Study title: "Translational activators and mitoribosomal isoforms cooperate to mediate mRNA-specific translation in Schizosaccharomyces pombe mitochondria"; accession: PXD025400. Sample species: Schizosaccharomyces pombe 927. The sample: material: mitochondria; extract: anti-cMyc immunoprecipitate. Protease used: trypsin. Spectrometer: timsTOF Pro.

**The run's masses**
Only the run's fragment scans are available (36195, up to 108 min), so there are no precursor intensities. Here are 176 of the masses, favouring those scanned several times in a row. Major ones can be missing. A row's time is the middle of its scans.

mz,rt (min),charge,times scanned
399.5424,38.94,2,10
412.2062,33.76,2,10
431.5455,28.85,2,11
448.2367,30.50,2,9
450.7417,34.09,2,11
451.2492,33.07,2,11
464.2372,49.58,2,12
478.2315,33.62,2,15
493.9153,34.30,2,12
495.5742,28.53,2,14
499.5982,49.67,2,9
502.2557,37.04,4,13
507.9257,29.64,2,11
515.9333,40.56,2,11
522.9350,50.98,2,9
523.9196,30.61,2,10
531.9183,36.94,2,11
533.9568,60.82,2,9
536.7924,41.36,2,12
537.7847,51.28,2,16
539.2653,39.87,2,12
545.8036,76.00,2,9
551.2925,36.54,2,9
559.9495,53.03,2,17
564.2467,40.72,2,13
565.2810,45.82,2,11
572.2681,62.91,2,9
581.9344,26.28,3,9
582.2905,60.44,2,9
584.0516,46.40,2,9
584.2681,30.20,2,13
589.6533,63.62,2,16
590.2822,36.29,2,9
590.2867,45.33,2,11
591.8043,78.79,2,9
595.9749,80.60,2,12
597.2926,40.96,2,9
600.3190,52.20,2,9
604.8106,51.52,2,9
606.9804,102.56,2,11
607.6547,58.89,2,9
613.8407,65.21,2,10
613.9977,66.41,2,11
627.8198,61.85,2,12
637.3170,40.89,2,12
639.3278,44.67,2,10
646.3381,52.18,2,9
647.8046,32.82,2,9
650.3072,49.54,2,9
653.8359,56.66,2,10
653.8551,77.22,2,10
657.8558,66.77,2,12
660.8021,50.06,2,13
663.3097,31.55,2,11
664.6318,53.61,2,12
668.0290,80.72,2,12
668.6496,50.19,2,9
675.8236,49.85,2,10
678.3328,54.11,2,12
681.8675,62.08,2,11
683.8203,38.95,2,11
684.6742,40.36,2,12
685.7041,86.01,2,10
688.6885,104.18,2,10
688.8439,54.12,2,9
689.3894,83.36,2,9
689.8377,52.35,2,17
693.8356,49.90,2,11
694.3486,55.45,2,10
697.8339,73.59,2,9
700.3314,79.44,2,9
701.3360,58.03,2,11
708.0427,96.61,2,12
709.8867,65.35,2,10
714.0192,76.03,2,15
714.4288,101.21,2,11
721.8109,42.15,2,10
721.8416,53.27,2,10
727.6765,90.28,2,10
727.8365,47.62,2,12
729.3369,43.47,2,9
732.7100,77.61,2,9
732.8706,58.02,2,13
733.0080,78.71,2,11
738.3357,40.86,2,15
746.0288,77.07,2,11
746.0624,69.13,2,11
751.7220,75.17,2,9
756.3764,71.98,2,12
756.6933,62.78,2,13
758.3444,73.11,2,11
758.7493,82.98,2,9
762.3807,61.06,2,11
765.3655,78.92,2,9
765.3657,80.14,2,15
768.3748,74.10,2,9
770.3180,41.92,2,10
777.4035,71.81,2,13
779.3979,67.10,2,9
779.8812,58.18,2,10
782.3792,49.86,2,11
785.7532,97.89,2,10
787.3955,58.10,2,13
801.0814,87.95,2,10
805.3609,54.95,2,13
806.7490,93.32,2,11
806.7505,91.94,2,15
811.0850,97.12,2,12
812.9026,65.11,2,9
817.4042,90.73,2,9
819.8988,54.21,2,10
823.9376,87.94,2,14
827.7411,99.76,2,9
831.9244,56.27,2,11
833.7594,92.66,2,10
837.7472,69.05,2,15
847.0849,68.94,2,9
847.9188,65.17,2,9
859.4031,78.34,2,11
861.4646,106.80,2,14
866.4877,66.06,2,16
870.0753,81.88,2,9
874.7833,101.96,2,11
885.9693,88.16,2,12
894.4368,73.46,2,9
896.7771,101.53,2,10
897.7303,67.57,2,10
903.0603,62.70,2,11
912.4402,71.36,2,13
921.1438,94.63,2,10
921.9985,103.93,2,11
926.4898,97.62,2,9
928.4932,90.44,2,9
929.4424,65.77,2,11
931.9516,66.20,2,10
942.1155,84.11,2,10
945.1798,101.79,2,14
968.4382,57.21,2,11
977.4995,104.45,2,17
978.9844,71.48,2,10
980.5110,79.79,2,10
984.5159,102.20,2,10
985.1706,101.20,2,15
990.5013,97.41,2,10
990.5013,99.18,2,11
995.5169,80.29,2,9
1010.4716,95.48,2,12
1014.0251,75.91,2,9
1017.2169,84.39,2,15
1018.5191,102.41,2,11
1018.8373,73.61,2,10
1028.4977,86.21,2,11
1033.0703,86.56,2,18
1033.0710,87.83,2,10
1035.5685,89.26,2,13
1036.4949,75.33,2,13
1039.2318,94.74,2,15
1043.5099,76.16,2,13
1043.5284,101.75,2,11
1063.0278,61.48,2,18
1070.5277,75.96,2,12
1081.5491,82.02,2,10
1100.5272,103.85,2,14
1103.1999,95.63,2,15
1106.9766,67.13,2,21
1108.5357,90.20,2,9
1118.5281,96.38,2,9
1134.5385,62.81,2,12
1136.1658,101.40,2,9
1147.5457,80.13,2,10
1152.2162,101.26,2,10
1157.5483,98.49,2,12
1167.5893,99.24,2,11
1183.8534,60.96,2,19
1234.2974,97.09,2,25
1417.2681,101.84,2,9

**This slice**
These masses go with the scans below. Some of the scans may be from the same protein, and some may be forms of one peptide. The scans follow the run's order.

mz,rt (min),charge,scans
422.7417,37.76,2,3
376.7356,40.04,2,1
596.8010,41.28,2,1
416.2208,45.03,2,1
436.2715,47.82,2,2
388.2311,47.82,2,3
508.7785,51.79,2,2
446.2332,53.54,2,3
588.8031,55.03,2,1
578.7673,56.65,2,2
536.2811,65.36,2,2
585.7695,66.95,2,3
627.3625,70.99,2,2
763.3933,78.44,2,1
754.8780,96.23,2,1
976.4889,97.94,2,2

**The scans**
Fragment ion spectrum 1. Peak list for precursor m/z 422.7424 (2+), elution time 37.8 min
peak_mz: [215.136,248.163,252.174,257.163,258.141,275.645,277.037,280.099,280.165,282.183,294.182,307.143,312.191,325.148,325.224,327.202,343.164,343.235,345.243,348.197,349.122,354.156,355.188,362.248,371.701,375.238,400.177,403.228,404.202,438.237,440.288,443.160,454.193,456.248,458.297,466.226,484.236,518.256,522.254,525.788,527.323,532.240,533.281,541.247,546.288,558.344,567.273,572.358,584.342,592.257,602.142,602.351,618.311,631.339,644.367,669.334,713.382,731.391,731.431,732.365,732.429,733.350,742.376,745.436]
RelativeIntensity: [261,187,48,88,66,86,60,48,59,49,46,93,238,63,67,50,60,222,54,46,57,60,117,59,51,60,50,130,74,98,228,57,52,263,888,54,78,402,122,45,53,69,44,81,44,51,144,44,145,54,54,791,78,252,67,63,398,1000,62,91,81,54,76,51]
Peak identities: 248.16 y2 +TK | 458.30 y4 +PL | 602.35 y6 +GS | 731.39 y7 +E | 484.24 b5 | 343.24 y3-H2O | 440.29 y4-H2O | 527.32 y5-H2O | 584.34 y6-H2O | 713.38 y7-H2O | 466.23 b5-H2O | 215.14 a2 | 456.25 a5 | 294.18 internal PLT-H2O | 312.19 internal PLT
Shortlist:
1. LEGSPLTK: 98%
Source protein: Dolichyl-phosphate-mannose--protein mannosyltransferase 2 (ogm2, Q9C100)

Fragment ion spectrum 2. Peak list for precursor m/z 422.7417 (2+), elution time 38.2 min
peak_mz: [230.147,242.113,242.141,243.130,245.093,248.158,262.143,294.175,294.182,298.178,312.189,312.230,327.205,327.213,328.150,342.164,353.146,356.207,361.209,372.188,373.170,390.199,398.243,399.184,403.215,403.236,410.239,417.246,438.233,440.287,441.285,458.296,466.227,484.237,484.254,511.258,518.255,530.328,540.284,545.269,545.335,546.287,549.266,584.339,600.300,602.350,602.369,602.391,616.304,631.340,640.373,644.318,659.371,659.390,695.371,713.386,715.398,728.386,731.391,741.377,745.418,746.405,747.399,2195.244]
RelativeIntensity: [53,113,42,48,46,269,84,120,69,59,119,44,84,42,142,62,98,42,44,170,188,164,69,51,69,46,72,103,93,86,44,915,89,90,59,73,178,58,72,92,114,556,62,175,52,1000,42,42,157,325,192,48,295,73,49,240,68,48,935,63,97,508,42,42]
Same precursor as scan 1 and at about the same time. The peaks in common include scan 1's b5, y2, y4, y6 and y7.
Peak identities: 248.16 y2 +TK | 458.30 y4 +PL | 545.34 y5 +S | 602.35 y6 +G | 731.39 y7 +E | 243.13 b2 +LE | 484.24 b5 +GSP | 230.15 y2-H2O | 440.29 y4-H2O | 584.34 y6-H2O | 713.39 y7-H2O | 466.23 b5-H2O | 242.11 internal GSP | 294.18 internal PLT-H2O | 298.18 internal SPL | 312.19 internal PLT
Shortlist:
1. LEGSPLTK: 99%
Source protein: Dolichyl-phosphate-mannose--protein mannosyltransferase 2 (ogm2, Q9C100)

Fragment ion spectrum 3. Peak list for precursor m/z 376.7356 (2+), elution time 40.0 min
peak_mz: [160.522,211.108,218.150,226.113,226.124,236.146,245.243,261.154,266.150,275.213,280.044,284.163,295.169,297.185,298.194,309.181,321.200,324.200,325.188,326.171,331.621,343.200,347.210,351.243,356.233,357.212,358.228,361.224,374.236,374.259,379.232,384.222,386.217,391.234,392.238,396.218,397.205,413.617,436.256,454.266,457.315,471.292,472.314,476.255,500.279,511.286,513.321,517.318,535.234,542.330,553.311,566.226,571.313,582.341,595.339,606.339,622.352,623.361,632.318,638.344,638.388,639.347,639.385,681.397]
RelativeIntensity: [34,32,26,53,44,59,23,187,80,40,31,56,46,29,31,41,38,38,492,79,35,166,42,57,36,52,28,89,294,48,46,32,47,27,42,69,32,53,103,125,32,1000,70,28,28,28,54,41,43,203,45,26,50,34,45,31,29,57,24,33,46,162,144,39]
Peak identities: 261.15 y2 +NK | 374.24 y3 +L | 471.29 y4 +P | 236.15 y4++ | 542.33 y5 +A | 639.39 y6 +P | 379.23 b4 | 357.21 y3-NH3 | 454.27 y4-NH3 | 622.35 y6-NH3 | 361.22 b4-H2O | 266.15 internal PAP | 325.19 internal PLN
Shortlist:
1. IPAPLNK: 99%
Source protein: Dolichyl-phosphate-mannose--protein mannosyltransferase 2 (ogm2, Q9C100)

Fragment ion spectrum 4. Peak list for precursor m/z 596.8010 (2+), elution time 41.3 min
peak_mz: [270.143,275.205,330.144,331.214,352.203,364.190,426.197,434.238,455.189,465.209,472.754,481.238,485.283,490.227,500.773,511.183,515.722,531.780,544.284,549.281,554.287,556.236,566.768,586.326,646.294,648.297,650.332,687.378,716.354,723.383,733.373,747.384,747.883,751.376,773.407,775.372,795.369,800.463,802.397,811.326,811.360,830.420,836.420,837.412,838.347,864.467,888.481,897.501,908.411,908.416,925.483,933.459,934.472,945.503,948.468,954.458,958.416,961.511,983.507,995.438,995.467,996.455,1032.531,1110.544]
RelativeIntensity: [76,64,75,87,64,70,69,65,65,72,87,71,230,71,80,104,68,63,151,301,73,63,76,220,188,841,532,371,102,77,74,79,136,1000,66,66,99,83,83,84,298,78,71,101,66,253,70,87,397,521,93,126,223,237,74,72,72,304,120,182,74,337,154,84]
Peak identities: 331.21 y3 +VGR | 549.28 y5 +M(+15.99)A | 650.33 y6 +T | 751.38 y7 +T | 864.47 y8 +L | 961.51 y9 +P | 485.28 y5-CH4SO | 687.38 y7-CH4SO | 733.37 y7-H2O | 800.46 y8-CH4SO | 472.75 y9-NH3++ | 500.77 y10-H2O++ | 544.28 y11-H2O++
Shortlist:
1. SSGPLTTM(+15.99)AVGR: 99%
Source protein: UDP-N-acetylglucosamine transporter yea4 (yea4, O74750)
Likely interfering peptide: VVSPYSAEDAR [z=2] - 490.23 y4 | 648.30 y6 | 811.36 y7 | 908.41 y8 | 995.44 y9

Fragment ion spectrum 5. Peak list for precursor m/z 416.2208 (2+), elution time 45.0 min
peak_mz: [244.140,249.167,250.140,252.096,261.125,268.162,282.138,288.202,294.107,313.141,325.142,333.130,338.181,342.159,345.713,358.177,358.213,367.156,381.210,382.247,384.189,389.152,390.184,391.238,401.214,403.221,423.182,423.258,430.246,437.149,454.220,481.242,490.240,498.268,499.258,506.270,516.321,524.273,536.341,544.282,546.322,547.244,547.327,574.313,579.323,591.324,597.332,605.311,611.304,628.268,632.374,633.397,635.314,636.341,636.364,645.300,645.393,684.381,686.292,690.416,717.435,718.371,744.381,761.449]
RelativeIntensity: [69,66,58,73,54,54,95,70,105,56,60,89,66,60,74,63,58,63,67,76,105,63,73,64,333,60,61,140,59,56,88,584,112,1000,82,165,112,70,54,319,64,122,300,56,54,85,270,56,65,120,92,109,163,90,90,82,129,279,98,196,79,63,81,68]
Peak identities: 401.21 y3 +PER | 498.27 y4 +P | 597.33 y5 +V | 684.38 y6 +S | 384.19 y3-NH3 | 481.24 y4-NH3 | 579.32 y5-H2O | 381.21 internal SVPP
Shortlist:
1. FSVPPER: 98%
Source protein: Metaxin-like protein C409.19c (SPBC409.19c, Q9UUA5)
Likely interfering peptide: AAGPILYK [z=2] - 423.26 y3 | 536.34 y4 | 633.40 y5 | 690.42 y6

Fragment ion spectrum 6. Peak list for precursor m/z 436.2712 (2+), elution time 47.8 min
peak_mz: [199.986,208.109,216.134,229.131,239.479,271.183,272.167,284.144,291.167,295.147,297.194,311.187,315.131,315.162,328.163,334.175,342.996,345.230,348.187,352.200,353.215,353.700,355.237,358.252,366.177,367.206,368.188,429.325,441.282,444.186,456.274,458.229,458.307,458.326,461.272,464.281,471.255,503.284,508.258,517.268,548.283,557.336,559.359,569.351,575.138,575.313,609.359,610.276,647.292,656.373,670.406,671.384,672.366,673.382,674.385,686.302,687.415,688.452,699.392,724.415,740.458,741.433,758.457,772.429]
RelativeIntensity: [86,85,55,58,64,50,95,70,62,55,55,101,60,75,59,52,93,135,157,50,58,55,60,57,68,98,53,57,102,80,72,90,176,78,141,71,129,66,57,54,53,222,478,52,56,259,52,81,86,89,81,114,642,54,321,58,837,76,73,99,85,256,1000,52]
Peak identities: 345.23 y3 +GIR | 458.31 y4 +L | 559.36 y5 +T | 687.42 y6 +Q | 758.46 y7 +A | 271.18 y2-NH3 | 441.28 y4-NH3 | 740.46 y7-H2O | 741.43 y7-NH3
Shortlist:
1. LAQTLGIR: 99%
Source protein: Metaxin-like protein C409.19c (SPBC409.19c, Q9UUA5)

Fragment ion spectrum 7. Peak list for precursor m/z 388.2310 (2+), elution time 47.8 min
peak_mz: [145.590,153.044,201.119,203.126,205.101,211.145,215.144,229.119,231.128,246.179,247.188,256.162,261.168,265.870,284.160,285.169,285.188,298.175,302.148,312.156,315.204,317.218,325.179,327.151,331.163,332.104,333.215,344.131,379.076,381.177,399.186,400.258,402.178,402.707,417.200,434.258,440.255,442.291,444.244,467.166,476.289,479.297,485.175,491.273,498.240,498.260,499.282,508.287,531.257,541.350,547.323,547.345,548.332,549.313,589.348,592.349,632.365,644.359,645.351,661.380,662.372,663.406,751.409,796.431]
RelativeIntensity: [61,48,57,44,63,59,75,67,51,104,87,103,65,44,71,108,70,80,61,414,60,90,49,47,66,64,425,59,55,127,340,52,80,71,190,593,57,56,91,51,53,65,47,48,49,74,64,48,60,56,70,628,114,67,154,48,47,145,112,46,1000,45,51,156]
Peak identities: 246.18 y2 +VK | 333.22 y3 +S | 434.26 y4 +T | 547.35 y5 +I | 662.37 y6 +D | 229.12 b2 +ID | 315.20 y3-H2O | 644.36 y6-H2O | 645.35 y6-NH3 | 417.20 internal DITS
Shortlist:
1. IDITSVK: 85%
2. LDLTSVK: 10%
These differ only by I and L, which have the same mass.
Source protein: NADH kinase pos5, mitochondrial (pos5, Q9UT98) (or a close relative)

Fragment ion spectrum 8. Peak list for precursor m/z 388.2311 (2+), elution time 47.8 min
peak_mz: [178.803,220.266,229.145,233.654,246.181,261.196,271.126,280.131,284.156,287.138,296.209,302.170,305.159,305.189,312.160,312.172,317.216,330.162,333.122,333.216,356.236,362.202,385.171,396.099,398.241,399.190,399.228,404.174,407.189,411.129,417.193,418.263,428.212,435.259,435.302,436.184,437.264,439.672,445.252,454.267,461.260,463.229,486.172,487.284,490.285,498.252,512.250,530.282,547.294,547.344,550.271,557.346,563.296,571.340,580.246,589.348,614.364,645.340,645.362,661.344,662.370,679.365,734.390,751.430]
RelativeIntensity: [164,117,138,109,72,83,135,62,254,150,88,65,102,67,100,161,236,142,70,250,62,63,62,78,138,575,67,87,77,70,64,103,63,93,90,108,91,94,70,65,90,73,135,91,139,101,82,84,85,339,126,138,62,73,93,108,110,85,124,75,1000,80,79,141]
The same precursor as scan 7 and at about the same time. Shared peaks include that scan's y2, y3, y5 and y6.
Peak identities: 246.18 y2 +VK | 333.22 y3 +S | 547.34 y5 +IT | 662.37 y6 +D | 530.28 b5 | 645.34 y6-NH3 | 302.17 internal ITS
Shortlist:
1. IDITSVK: 80%
2. LDLTSVK: 10%
These differ only by I and L, which have the same mass.
Source protein: NADH kinase pos5, mitochondrial (pos5, Q9UT98) (or a close relative)

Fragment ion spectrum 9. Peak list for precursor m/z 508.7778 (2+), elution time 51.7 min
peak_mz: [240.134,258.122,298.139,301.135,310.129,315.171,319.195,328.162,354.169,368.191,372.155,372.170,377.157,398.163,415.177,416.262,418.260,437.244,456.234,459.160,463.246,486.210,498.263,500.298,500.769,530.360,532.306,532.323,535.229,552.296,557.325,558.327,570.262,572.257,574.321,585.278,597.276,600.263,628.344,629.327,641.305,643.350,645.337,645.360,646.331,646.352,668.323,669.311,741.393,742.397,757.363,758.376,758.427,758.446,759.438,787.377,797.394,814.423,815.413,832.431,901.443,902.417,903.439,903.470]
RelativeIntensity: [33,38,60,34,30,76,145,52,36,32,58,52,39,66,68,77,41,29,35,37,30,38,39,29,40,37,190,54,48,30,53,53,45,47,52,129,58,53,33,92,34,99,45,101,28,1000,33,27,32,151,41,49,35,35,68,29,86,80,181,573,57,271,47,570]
Peak identities: 319.20 y3 +TAK | 418.26 y4 +V | 532.31 y5 +N | 646.35 y6 +N | 832.43 y7 +W | 903.47 y8 +A | 628.34 y6-H2O | 629.33 y6-NH3 | 315.17 y6-NH3++ | 814.42 y7-H2O | 815.41 y7-NH3 | 258.12 internal AW | 328.16 internal NNV | 486.21 internal AWNN
Shortlist:
1. LAWNNVTAK: 99%
Source protein: Metaxin-like protein C409.19c (SPBC409.19c, Q9UUA5)

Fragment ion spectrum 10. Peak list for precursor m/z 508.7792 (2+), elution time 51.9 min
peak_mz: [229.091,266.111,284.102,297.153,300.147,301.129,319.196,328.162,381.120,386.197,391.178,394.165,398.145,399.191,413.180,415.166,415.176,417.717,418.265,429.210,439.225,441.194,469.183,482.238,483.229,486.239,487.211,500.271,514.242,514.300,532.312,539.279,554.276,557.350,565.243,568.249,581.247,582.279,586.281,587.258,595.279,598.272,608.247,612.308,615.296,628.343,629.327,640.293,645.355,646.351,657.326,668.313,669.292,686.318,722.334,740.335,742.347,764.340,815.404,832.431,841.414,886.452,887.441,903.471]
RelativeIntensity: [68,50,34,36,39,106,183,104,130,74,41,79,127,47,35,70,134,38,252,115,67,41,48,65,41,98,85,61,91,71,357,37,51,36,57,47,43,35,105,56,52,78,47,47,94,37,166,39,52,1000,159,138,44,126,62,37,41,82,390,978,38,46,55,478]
Same precursor as scan 9 and at about the same time. The peaks in common include scan 9's y3, y4, y5, y6, y7 and y8.
Peak identities: 319.20 y3 +TAK | 418.27 y4 +V | 532.31 y5 +N | 646.35 y6 +N | 832.43 y7 +W | 903.47 y8 +A | 514.30 y5-H2O | 628.34 y6-H2O | 629.33 y6-NH3 | 815.40 y7-NH3 | 886.45 y8-NH3 | 500.27 precursor-NH3++ | 229.09 internal NN | 301.13 internal WN | 328.16 internal NNV | 429.21 internal NNVT | 514.24 internal WNNV
Shortlist:
1. LAWNNVTAK: 99%
Source protein: Metaxin-like protein C409.19c (SPBC409.19c, Q9UUA5)

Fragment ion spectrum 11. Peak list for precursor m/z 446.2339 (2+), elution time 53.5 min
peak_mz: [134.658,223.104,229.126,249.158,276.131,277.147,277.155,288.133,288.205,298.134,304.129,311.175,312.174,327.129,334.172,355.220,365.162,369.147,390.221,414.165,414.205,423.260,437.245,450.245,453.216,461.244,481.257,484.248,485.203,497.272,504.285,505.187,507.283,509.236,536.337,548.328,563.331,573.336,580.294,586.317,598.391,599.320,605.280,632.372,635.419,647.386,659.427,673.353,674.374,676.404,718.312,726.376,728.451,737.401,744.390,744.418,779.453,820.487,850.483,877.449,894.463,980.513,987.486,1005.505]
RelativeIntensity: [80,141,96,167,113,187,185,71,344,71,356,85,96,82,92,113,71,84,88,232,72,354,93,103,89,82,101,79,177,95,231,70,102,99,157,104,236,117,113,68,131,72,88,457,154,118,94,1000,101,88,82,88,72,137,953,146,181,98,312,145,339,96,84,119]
Peak identities: 423.26 y3 +YLK | 586.32 y4 +Y | 673.35 y5 +S | 744.39 y6 +A | 726.38 y6-H2O | 288.13 b3-H2O | 414.17 internal SYY | 485.20 internal ASYY
Shortlist:
1. FASYYLK: 95%
Source protein: Dolichyl-phosphate-mannose--protein mannosyltransferase 2 (ogm2, Q9C100)

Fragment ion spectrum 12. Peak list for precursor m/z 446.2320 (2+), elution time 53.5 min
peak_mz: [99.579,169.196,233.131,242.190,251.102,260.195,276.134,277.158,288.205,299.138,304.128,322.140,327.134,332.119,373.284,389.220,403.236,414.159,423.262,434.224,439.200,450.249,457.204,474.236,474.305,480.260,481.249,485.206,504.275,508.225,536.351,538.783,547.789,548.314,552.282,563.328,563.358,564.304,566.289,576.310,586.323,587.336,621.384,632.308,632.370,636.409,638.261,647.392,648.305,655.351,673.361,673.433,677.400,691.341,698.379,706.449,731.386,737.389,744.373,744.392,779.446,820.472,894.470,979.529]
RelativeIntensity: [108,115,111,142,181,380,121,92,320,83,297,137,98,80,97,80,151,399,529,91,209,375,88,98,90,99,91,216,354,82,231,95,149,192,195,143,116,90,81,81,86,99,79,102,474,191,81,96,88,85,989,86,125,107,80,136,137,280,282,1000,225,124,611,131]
Same precursor as scan 11 and at about the same time. Recurring here: scan 11's y3, y4, y5 and y6.
Peak identities: 260.20 y2 +LK | 423.26 y3 +Y | 586.32 y4 +Y | 673.36 y5 +S | 744.39 y6 +A | 655.35 y5-H2O | 304.13 internal ASY-H2O | 322.14 internal ASY | 485.21 internal ASYY
Shortlist:
1. FASYYLK: 98%
Source protein: Dolichyl-phosphate-mannose--protein mannosyltransferase 2 (ogm2, Q9C100)

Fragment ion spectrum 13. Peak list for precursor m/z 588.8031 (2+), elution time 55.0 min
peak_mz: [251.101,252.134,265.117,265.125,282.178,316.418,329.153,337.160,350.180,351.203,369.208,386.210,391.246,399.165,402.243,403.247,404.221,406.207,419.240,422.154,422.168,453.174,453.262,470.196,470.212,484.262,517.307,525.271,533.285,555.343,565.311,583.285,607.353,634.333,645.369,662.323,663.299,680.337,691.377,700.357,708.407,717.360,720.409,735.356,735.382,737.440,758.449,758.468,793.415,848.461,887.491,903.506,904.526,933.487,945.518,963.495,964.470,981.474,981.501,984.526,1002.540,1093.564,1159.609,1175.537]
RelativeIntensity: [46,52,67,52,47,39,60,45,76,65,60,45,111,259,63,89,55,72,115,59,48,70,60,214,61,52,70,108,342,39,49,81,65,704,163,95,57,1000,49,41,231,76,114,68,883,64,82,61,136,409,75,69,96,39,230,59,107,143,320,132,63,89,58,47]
Relative to scan 4, the neutral mass is about 16.00 Da lighter. Moved by the same mass: that scan's y5 to 533.29, y6 to 634.33, y7 to 735.38, y8 to 848.46, y9 to 945.52.
Peak identities: 402.24 y4 | 533.29 y5 +M | 634.33 y6 +T | 735.38 y7 +T | 848.46 y8 +L | 945.52 y9 +P | 1002.54 y10 +G | 717.36 y7-H2O | 984.53 y10-H2O | 525.27 b6-H2O
Shortlist:
1. SSGPLTTMAVGR: 99%
Source protein: UDP-N-acetylglucosamine transporter yea4 (yea4, O74750)

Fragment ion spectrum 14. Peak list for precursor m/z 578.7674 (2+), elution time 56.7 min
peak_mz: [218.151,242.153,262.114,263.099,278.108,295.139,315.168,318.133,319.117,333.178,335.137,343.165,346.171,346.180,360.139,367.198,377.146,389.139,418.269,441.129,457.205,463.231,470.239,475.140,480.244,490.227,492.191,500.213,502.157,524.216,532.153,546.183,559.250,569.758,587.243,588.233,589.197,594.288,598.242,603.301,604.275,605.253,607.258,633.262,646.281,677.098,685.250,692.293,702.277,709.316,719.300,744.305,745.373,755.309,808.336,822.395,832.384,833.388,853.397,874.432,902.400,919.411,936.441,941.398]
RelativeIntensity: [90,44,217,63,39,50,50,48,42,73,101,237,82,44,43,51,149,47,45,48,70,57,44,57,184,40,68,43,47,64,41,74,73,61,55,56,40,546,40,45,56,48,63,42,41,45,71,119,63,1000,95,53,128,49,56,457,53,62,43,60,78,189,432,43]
Peak identities: 218.15 y2 +AK | 333.18 y3 +D | 480.24 y4 +F | 594.29 y5 +N | 709.32 y6 +D | 822.40 y7 +L | 936.44 y8 +N | 335.14 b3 +GYN | 315.17 y3-H2O | 692.29 y6-NH3 | 919.41 y8-NH3 | 569.76 precursor-H2O++ | 377.15 internal DNF | 457.21 internal NLDN | 490.23 internal LDNF
Shortlist:
1. GYNLDNFDAK: 99%
Source protein: Metaxin-like protein C409.19c (SPBC409.19c, Q9UUA5)

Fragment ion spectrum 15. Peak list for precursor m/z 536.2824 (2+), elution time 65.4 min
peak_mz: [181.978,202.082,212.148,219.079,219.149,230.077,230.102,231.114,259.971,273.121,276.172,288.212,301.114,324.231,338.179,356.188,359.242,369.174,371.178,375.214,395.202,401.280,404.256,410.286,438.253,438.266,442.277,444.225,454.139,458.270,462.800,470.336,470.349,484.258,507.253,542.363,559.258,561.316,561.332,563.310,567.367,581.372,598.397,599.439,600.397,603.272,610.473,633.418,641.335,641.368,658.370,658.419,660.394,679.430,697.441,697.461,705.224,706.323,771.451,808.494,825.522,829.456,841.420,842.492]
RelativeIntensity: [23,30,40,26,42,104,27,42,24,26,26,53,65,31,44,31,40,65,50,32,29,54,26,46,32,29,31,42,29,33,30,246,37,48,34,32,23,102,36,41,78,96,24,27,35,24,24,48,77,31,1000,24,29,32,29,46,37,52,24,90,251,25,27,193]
Peak identities: 561.32 y4 | 658.37 y5 +P | 771.45 y6 +I | 842.49 y7 +A | 230.08 b2 +DN | 301.11 b3 +A | 202.08 a2 | 273.12 a3 | 484.26 internal IPC(+57.02)I
Shortlist:
1. DNAIPC(+57.02)IIR: 99%
Source protein: NADH kinase pos5, mitochondrial (pos5, Q9UT98)

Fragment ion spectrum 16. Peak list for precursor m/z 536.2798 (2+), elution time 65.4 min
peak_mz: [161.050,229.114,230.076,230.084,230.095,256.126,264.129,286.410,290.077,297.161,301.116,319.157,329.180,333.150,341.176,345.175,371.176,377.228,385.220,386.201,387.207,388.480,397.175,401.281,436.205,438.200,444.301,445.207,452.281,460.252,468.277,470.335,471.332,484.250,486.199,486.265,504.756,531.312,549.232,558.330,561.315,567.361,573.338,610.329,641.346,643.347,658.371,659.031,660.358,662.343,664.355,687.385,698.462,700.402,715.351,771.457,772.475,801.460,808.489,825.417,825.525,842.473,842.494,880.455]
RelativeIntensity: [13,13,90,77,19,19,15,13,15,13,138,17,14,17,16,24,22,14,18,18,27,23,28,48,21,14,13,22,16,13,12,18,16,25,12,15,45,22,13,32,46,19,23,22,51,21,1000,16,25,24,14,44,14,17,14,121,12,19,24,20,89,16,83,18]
Same precursor as scan 15 and at about the same time. Shared peaks include scan 15's b2, b3, y4, y5, y6 and y7.
Peak identities: 401.28 y3 +IIR | 561.32 y4 +C(+57.02) | 658.37 y5 +P | 771.46 y6 +I | 842.49 y7 +A | 230.08 b2 +DN | 301.12 b3 +A | 641.35 y5-NH3 | 397.18 b4-NH3 | 371.18 internal IPC(+57.02) | 387.21 internal C(+57.02)II
Shortlist:
1. DNAIPC(+57.02)IIR: 99%
Source protein: NADH kinase pos5, mitochondrial (pos5, Q9UT98)

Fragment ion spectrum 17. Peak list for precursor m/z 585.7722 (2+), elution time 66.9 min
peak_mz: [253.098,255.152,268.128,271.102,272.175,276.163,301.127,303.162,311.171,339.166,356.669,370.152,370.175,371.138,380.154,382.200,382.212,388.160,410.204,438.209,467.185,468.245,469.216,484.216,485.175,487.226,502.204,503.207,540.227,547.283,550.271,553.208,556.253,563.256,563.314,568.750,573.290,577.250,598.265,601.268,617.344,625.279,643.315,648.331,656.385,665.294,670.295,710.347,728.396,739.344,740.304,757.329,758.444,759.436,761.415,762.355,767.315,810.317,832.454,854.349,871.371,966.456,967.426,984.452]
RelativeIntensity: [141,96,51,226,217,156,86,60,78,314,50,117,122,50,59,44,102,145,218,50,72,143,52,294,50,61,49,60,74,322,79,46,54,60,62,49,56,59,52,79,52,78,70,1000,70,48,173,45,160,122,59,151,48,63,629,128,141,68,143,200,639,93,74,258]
Peak identities: 271.10 y2 +HD | 370.18 y3 +V | 484.22 y4 +N | 670.30 y5 +W | 757.33 y6 +S | 871.37 y7 +N | 984.45 y8 +L | 467.19 y4-NH3 | 740.30 y6-NH3 | 854.35 y7-NH3 | 967.43 y8-NH3 | 272.18 a2 | 370.15 internal NSW-H2O | 388.16 internal NSW | 502.20 internal NSWN
Shortlist:
1. WLNSWNVHD: 99%
Source protein: Dolichyl-phosphate-mannose--protein mannosyltransferase 2 (ogm2, Q9C100)

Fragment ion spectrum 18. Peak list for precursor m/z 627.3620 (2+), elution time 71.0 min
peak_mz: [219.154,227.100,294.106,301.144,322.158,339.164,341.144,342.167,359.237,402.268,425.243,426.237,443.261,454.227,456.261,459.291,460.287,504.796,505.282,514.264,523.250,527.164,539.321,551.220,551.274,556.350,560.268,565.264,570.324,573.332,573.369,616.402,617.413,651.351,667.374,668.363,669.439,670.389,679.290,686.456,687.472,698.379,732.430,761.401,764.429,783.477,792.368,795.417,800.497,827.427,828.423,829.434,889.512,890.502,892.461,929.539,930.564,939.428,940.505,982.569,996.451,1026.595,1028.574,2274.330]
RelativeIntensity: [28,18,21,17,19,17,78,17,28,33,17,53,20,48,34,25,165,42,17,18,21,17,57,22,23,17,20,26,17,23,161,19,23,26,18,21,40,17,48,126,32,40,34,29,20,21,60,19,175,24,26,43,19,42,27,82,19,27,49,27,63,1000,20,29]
Peak identities: 359.24 y3 +IAR | 460.29 y4 +T | 573.37 y5 +L | 686.46 y6 +L | 800.50 y7 +N | 929.54 y8 +E | 1026.60 y9 +P | 454.23 b4 | 443.26 y4-NH3 | 556.35 y5-NH3 | 783.48 y7-NH3 | 456.26 y8-H2O++ | 504.80 y9-H2O++ | 505.28 y9-NH3++ | 426.24 a4 | 227.10 internal PE | 341.14 internal PEN | 668.36 internal PENLLT
Shortlist:
1. VQPENLLTIAR: 99%
Source protein: Metaxin-like protein C409.19c (SPBC409.19c, Q9UUA5)

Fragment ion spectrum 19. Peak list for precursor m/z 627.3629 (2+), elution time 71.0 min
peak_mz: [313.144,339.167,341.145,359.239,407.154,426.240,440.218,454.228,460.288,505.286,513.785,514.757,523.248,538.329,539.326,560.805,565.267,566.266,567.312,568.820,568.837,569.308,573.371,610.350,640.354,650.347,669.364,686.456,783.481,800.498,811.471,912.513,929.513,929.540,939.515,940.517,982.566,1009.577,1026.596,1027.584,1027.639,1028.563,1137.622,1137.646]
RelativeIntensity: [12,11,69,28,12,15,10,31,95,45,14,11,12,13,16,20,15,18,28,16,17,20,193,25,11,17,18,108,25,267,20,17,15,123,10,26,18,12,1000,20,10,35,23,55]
Same precursor as scan 18 and at about the same time. Recurring here: scan 18's b4, y3, y4, y5, y6, y7, y8 and y9.
Peak identities: 359.24 y3 +IAR | 460.29 y4 +T | 573.37 y5 +L | 686.46 y6 +L | 800.50 y7 +N | 929.54 y8 +E | 1026.60 y9 +P | 454.23 b4 | 912.51 y8-NH3 | 505.29 y9-NH3++ | 1137.62 y10-NH3 | 568.82 y10-H2O++ | 341.15 internal PEN | 567.31 internal PENLL
Shortlist:
1. VQPENLLTIAR: 99%
Source protein: Metaxin-like protein C409.19c (SPBC409.19c, Q9UUA5)

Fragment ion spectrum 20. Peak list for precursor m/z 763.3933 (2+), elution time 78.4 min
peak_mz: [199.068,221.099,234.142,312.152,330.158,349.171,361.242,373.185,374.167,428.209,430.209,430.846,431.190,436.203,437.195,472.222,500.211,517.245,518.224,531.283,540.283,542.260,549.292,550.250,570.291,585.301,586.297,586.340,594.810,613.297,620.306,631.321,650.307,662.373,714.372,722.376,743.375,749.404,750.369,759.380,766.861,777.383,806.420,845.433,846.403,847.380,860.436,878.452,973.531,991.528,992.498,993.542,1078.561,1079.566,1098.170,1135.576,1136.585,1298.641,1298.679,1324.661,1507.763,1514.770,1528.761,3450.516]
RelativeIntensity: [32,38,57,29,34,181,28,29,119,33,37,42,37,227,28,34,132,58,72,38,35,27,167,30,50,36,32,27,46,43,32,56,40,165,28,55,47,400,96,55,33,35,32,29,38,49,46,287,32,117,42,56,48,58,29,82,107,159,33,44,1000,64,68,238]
Peak identities: 234.14 y2 +SK | 349.17 y3 +D | 436.20 y4 +S | 549.29 y5 +I | 662.37 y6 +L | 749.40 y7 +S | 878.45 y8 +E | 991.53 y9 +L | 1078.56 y10 +S | 1135.58 y11 +G | 1298.64 y12 +Y | 777.38 b7 | 531.28 y5-H2O | 860.44 y8-H2O | 973.53 y9-H2O | 373.19 b3-H2O | 374.17 b3-NH3 | 430.21 b4-H2O | 431.19 b4-NH3 | 517.25 b5-H2O | 518.22 b5-NH3 | 631.32 b6-NH3 | 759.38 b7-H2O | 846.40 b8-H2O | 847.38 b8-NH3 | 1079.57 y10 M+1 | 1136.59 y11 M+1
Shortlist:
1. QVYGSLESLISDSK: 99%
Source protein: Metaxin-like protein C409.19c (SPBC409.19c, Q9UUA5)

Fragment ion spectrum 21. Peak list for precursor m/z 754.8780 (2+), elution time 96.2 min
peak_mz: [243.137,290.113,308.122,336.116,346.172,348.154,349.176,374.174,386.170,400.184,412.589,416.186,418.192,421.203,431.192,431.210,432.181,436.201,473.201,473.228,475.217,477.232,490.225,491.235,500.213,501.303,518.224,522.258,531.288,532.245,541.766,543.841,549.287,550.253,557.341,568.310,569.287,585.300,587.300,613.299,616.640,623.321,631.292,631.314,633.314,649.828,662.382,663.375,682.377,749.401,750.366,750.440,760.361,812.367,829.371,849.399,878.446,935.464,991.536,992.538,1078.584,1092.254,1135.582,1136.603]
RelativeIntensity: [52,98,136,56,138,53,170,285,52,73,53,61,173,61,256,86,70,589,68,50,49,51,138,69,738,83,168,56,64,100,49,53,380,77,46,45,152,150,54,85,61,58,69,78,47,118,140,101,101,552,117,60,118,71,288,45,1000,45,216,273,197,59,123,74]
Compared with scan 20, the neutral mass is about 17.03 Da lighter. Shared peaks include that scan's y4, y5, y6, y7, y8, y9, y10 and y11. Shifted by that mass: that scan's b7 to 760.36.
Peak identities: 349.18 y3 +DSK | 436.20 y4 +S | 549.29 y5 +I | 662.38 y6 +L | 749.40 y7 +S | 878.45 y8 +E | 991.54 y9 +L | 1078.58 y10 +S | 1135.58 y11 +G | 649.83 y12++ +Y | 374.17 b3 +(-17.03)-QVY | 431.19 b4 +G | 518.22 b5 +S | 631.31 b6 +L | 760.36 b7 +E | 418.19 y4-H2O | 531.29 y5-H2O | 431.21 y8-NH3++ | 500.21 b5-H2O | 613.30 b6-H2O | 829.37 b8-H2O | 346.17 a3 | 290.11 internal YGS-H2O | 308.12 internal YGS
Shortlist:
1. (-17.03)-QVYGSLESLISDSK: 99%
Source protein: Metaxin-like protein C409.19c (SPBC409.19c, Q9UUA5)

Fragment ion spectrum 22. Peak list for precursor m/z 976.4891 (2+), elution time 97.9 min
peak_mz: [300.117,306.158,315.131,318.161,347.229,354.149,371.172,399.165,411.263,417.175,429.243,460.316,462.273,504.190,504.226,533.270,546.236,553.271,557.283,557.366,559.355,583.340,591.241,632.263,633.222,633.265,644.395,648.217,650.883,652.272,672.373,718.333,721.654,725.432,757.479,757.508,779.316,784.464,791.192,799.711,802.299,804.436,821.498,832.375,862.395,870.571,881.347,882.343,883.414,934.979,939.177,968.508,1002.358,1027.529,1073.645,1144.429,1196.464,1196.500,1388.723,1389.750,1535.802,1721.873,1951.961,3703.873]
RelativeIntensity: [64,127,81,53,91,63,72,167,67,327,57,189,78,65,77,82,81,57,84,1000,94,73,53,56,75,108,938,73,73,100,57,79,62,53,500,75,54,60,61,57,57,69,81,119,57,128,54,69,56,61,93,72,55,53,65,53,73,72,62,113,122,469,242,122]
Peak identities: 347.23 y3 +SIK | 460.32 y4 +L | 557.37 y5 +P | 644.40 y6 +S | 757.48 y7 +L | 870.57 y8 +I | 1388.72 y13 | 1535.80 y14 +F | 1721.87 y15 +W | 417.18 b3 +ETW | 881.35 b7 | 399.17 b3-H2O | 546.24 b4-H2O | 633.27 b5-H2O | 1951.96 precursor | 411.26 internal ILSP
Shortlist:
1. ETWFSDDSNILSPLSIK: 99%
Source protein: Metaxin-like protein C409.19c (SPBC409.19c, Q9UUA5)

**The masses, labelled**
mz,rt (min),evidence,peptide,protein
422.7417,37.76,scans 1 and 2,LEGSPLTK,ogm2
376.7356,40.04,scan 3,IPAPLNK,ogm2
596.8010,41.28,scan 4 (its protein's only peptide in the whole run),SSGPLTTM(+15.99)AVGR,yea4 (rests on one peptide)
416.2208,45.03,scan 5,FSVPPER,SPBC409.19c
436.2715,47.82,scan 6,LAQTLGIR,SPBC409.19c
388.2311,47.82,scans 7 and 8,IDITSVK,pos5 (or a close relative)
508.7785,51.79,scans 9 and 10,LAWNNVTAK,SPBC409.19c
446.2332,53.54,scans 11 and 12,FASYYLK,ogm2
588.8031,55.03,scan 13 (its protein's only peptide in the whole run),SSGPLTTMAVGR,yea4 (rests on one peptide)
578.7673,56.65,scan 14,GYNLDNFDAK,SPBC409.19c
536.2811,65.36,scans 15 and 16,DNAIPC(+57.02)IIR,pos5
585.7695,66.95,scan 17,WLNSWNVHD,ogm2
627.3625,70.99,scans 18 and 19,VQPENLLTIAR,SPBC409.19c
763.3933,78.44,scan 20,QVYGSLESLISDSK,SPBC409.19c
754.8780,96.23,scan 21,(-17.03)-QVYGSLESLISDSK,SPBC409.19c
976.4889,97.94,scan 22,ETWFSDDSNILSPLSIK,SPBC409.19c

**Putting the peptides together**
- Scans 1, 2, 3, 11, 12 and 17: 4 peptides of Dolichyl-phosphate-mannose--protein mannosyltransferase 2 (ogm2, Q9C100). These scans cover residues 92-98, 323-330, 424-430 and 731-739 of its 739 residues.
- Scans 5, 6, 9, 10, 14, 18, 19, 20, 21 and 22: 7 peptides of Metaxin-like protein C409.19c (SPBC409.19c, Q9UUA5). These scans cover residues 76-85, 148-155, 198-211, 263-299 and 310-316 of its 450 residues.
- Scans 7, 8, 15 and 16: 2 peptides of NADH kinase pos5, mitochondrial (pos5, Q9UT98). These scans cover residues 345-360 of its 386 residues. 1 of the peptides could also come from a close relative.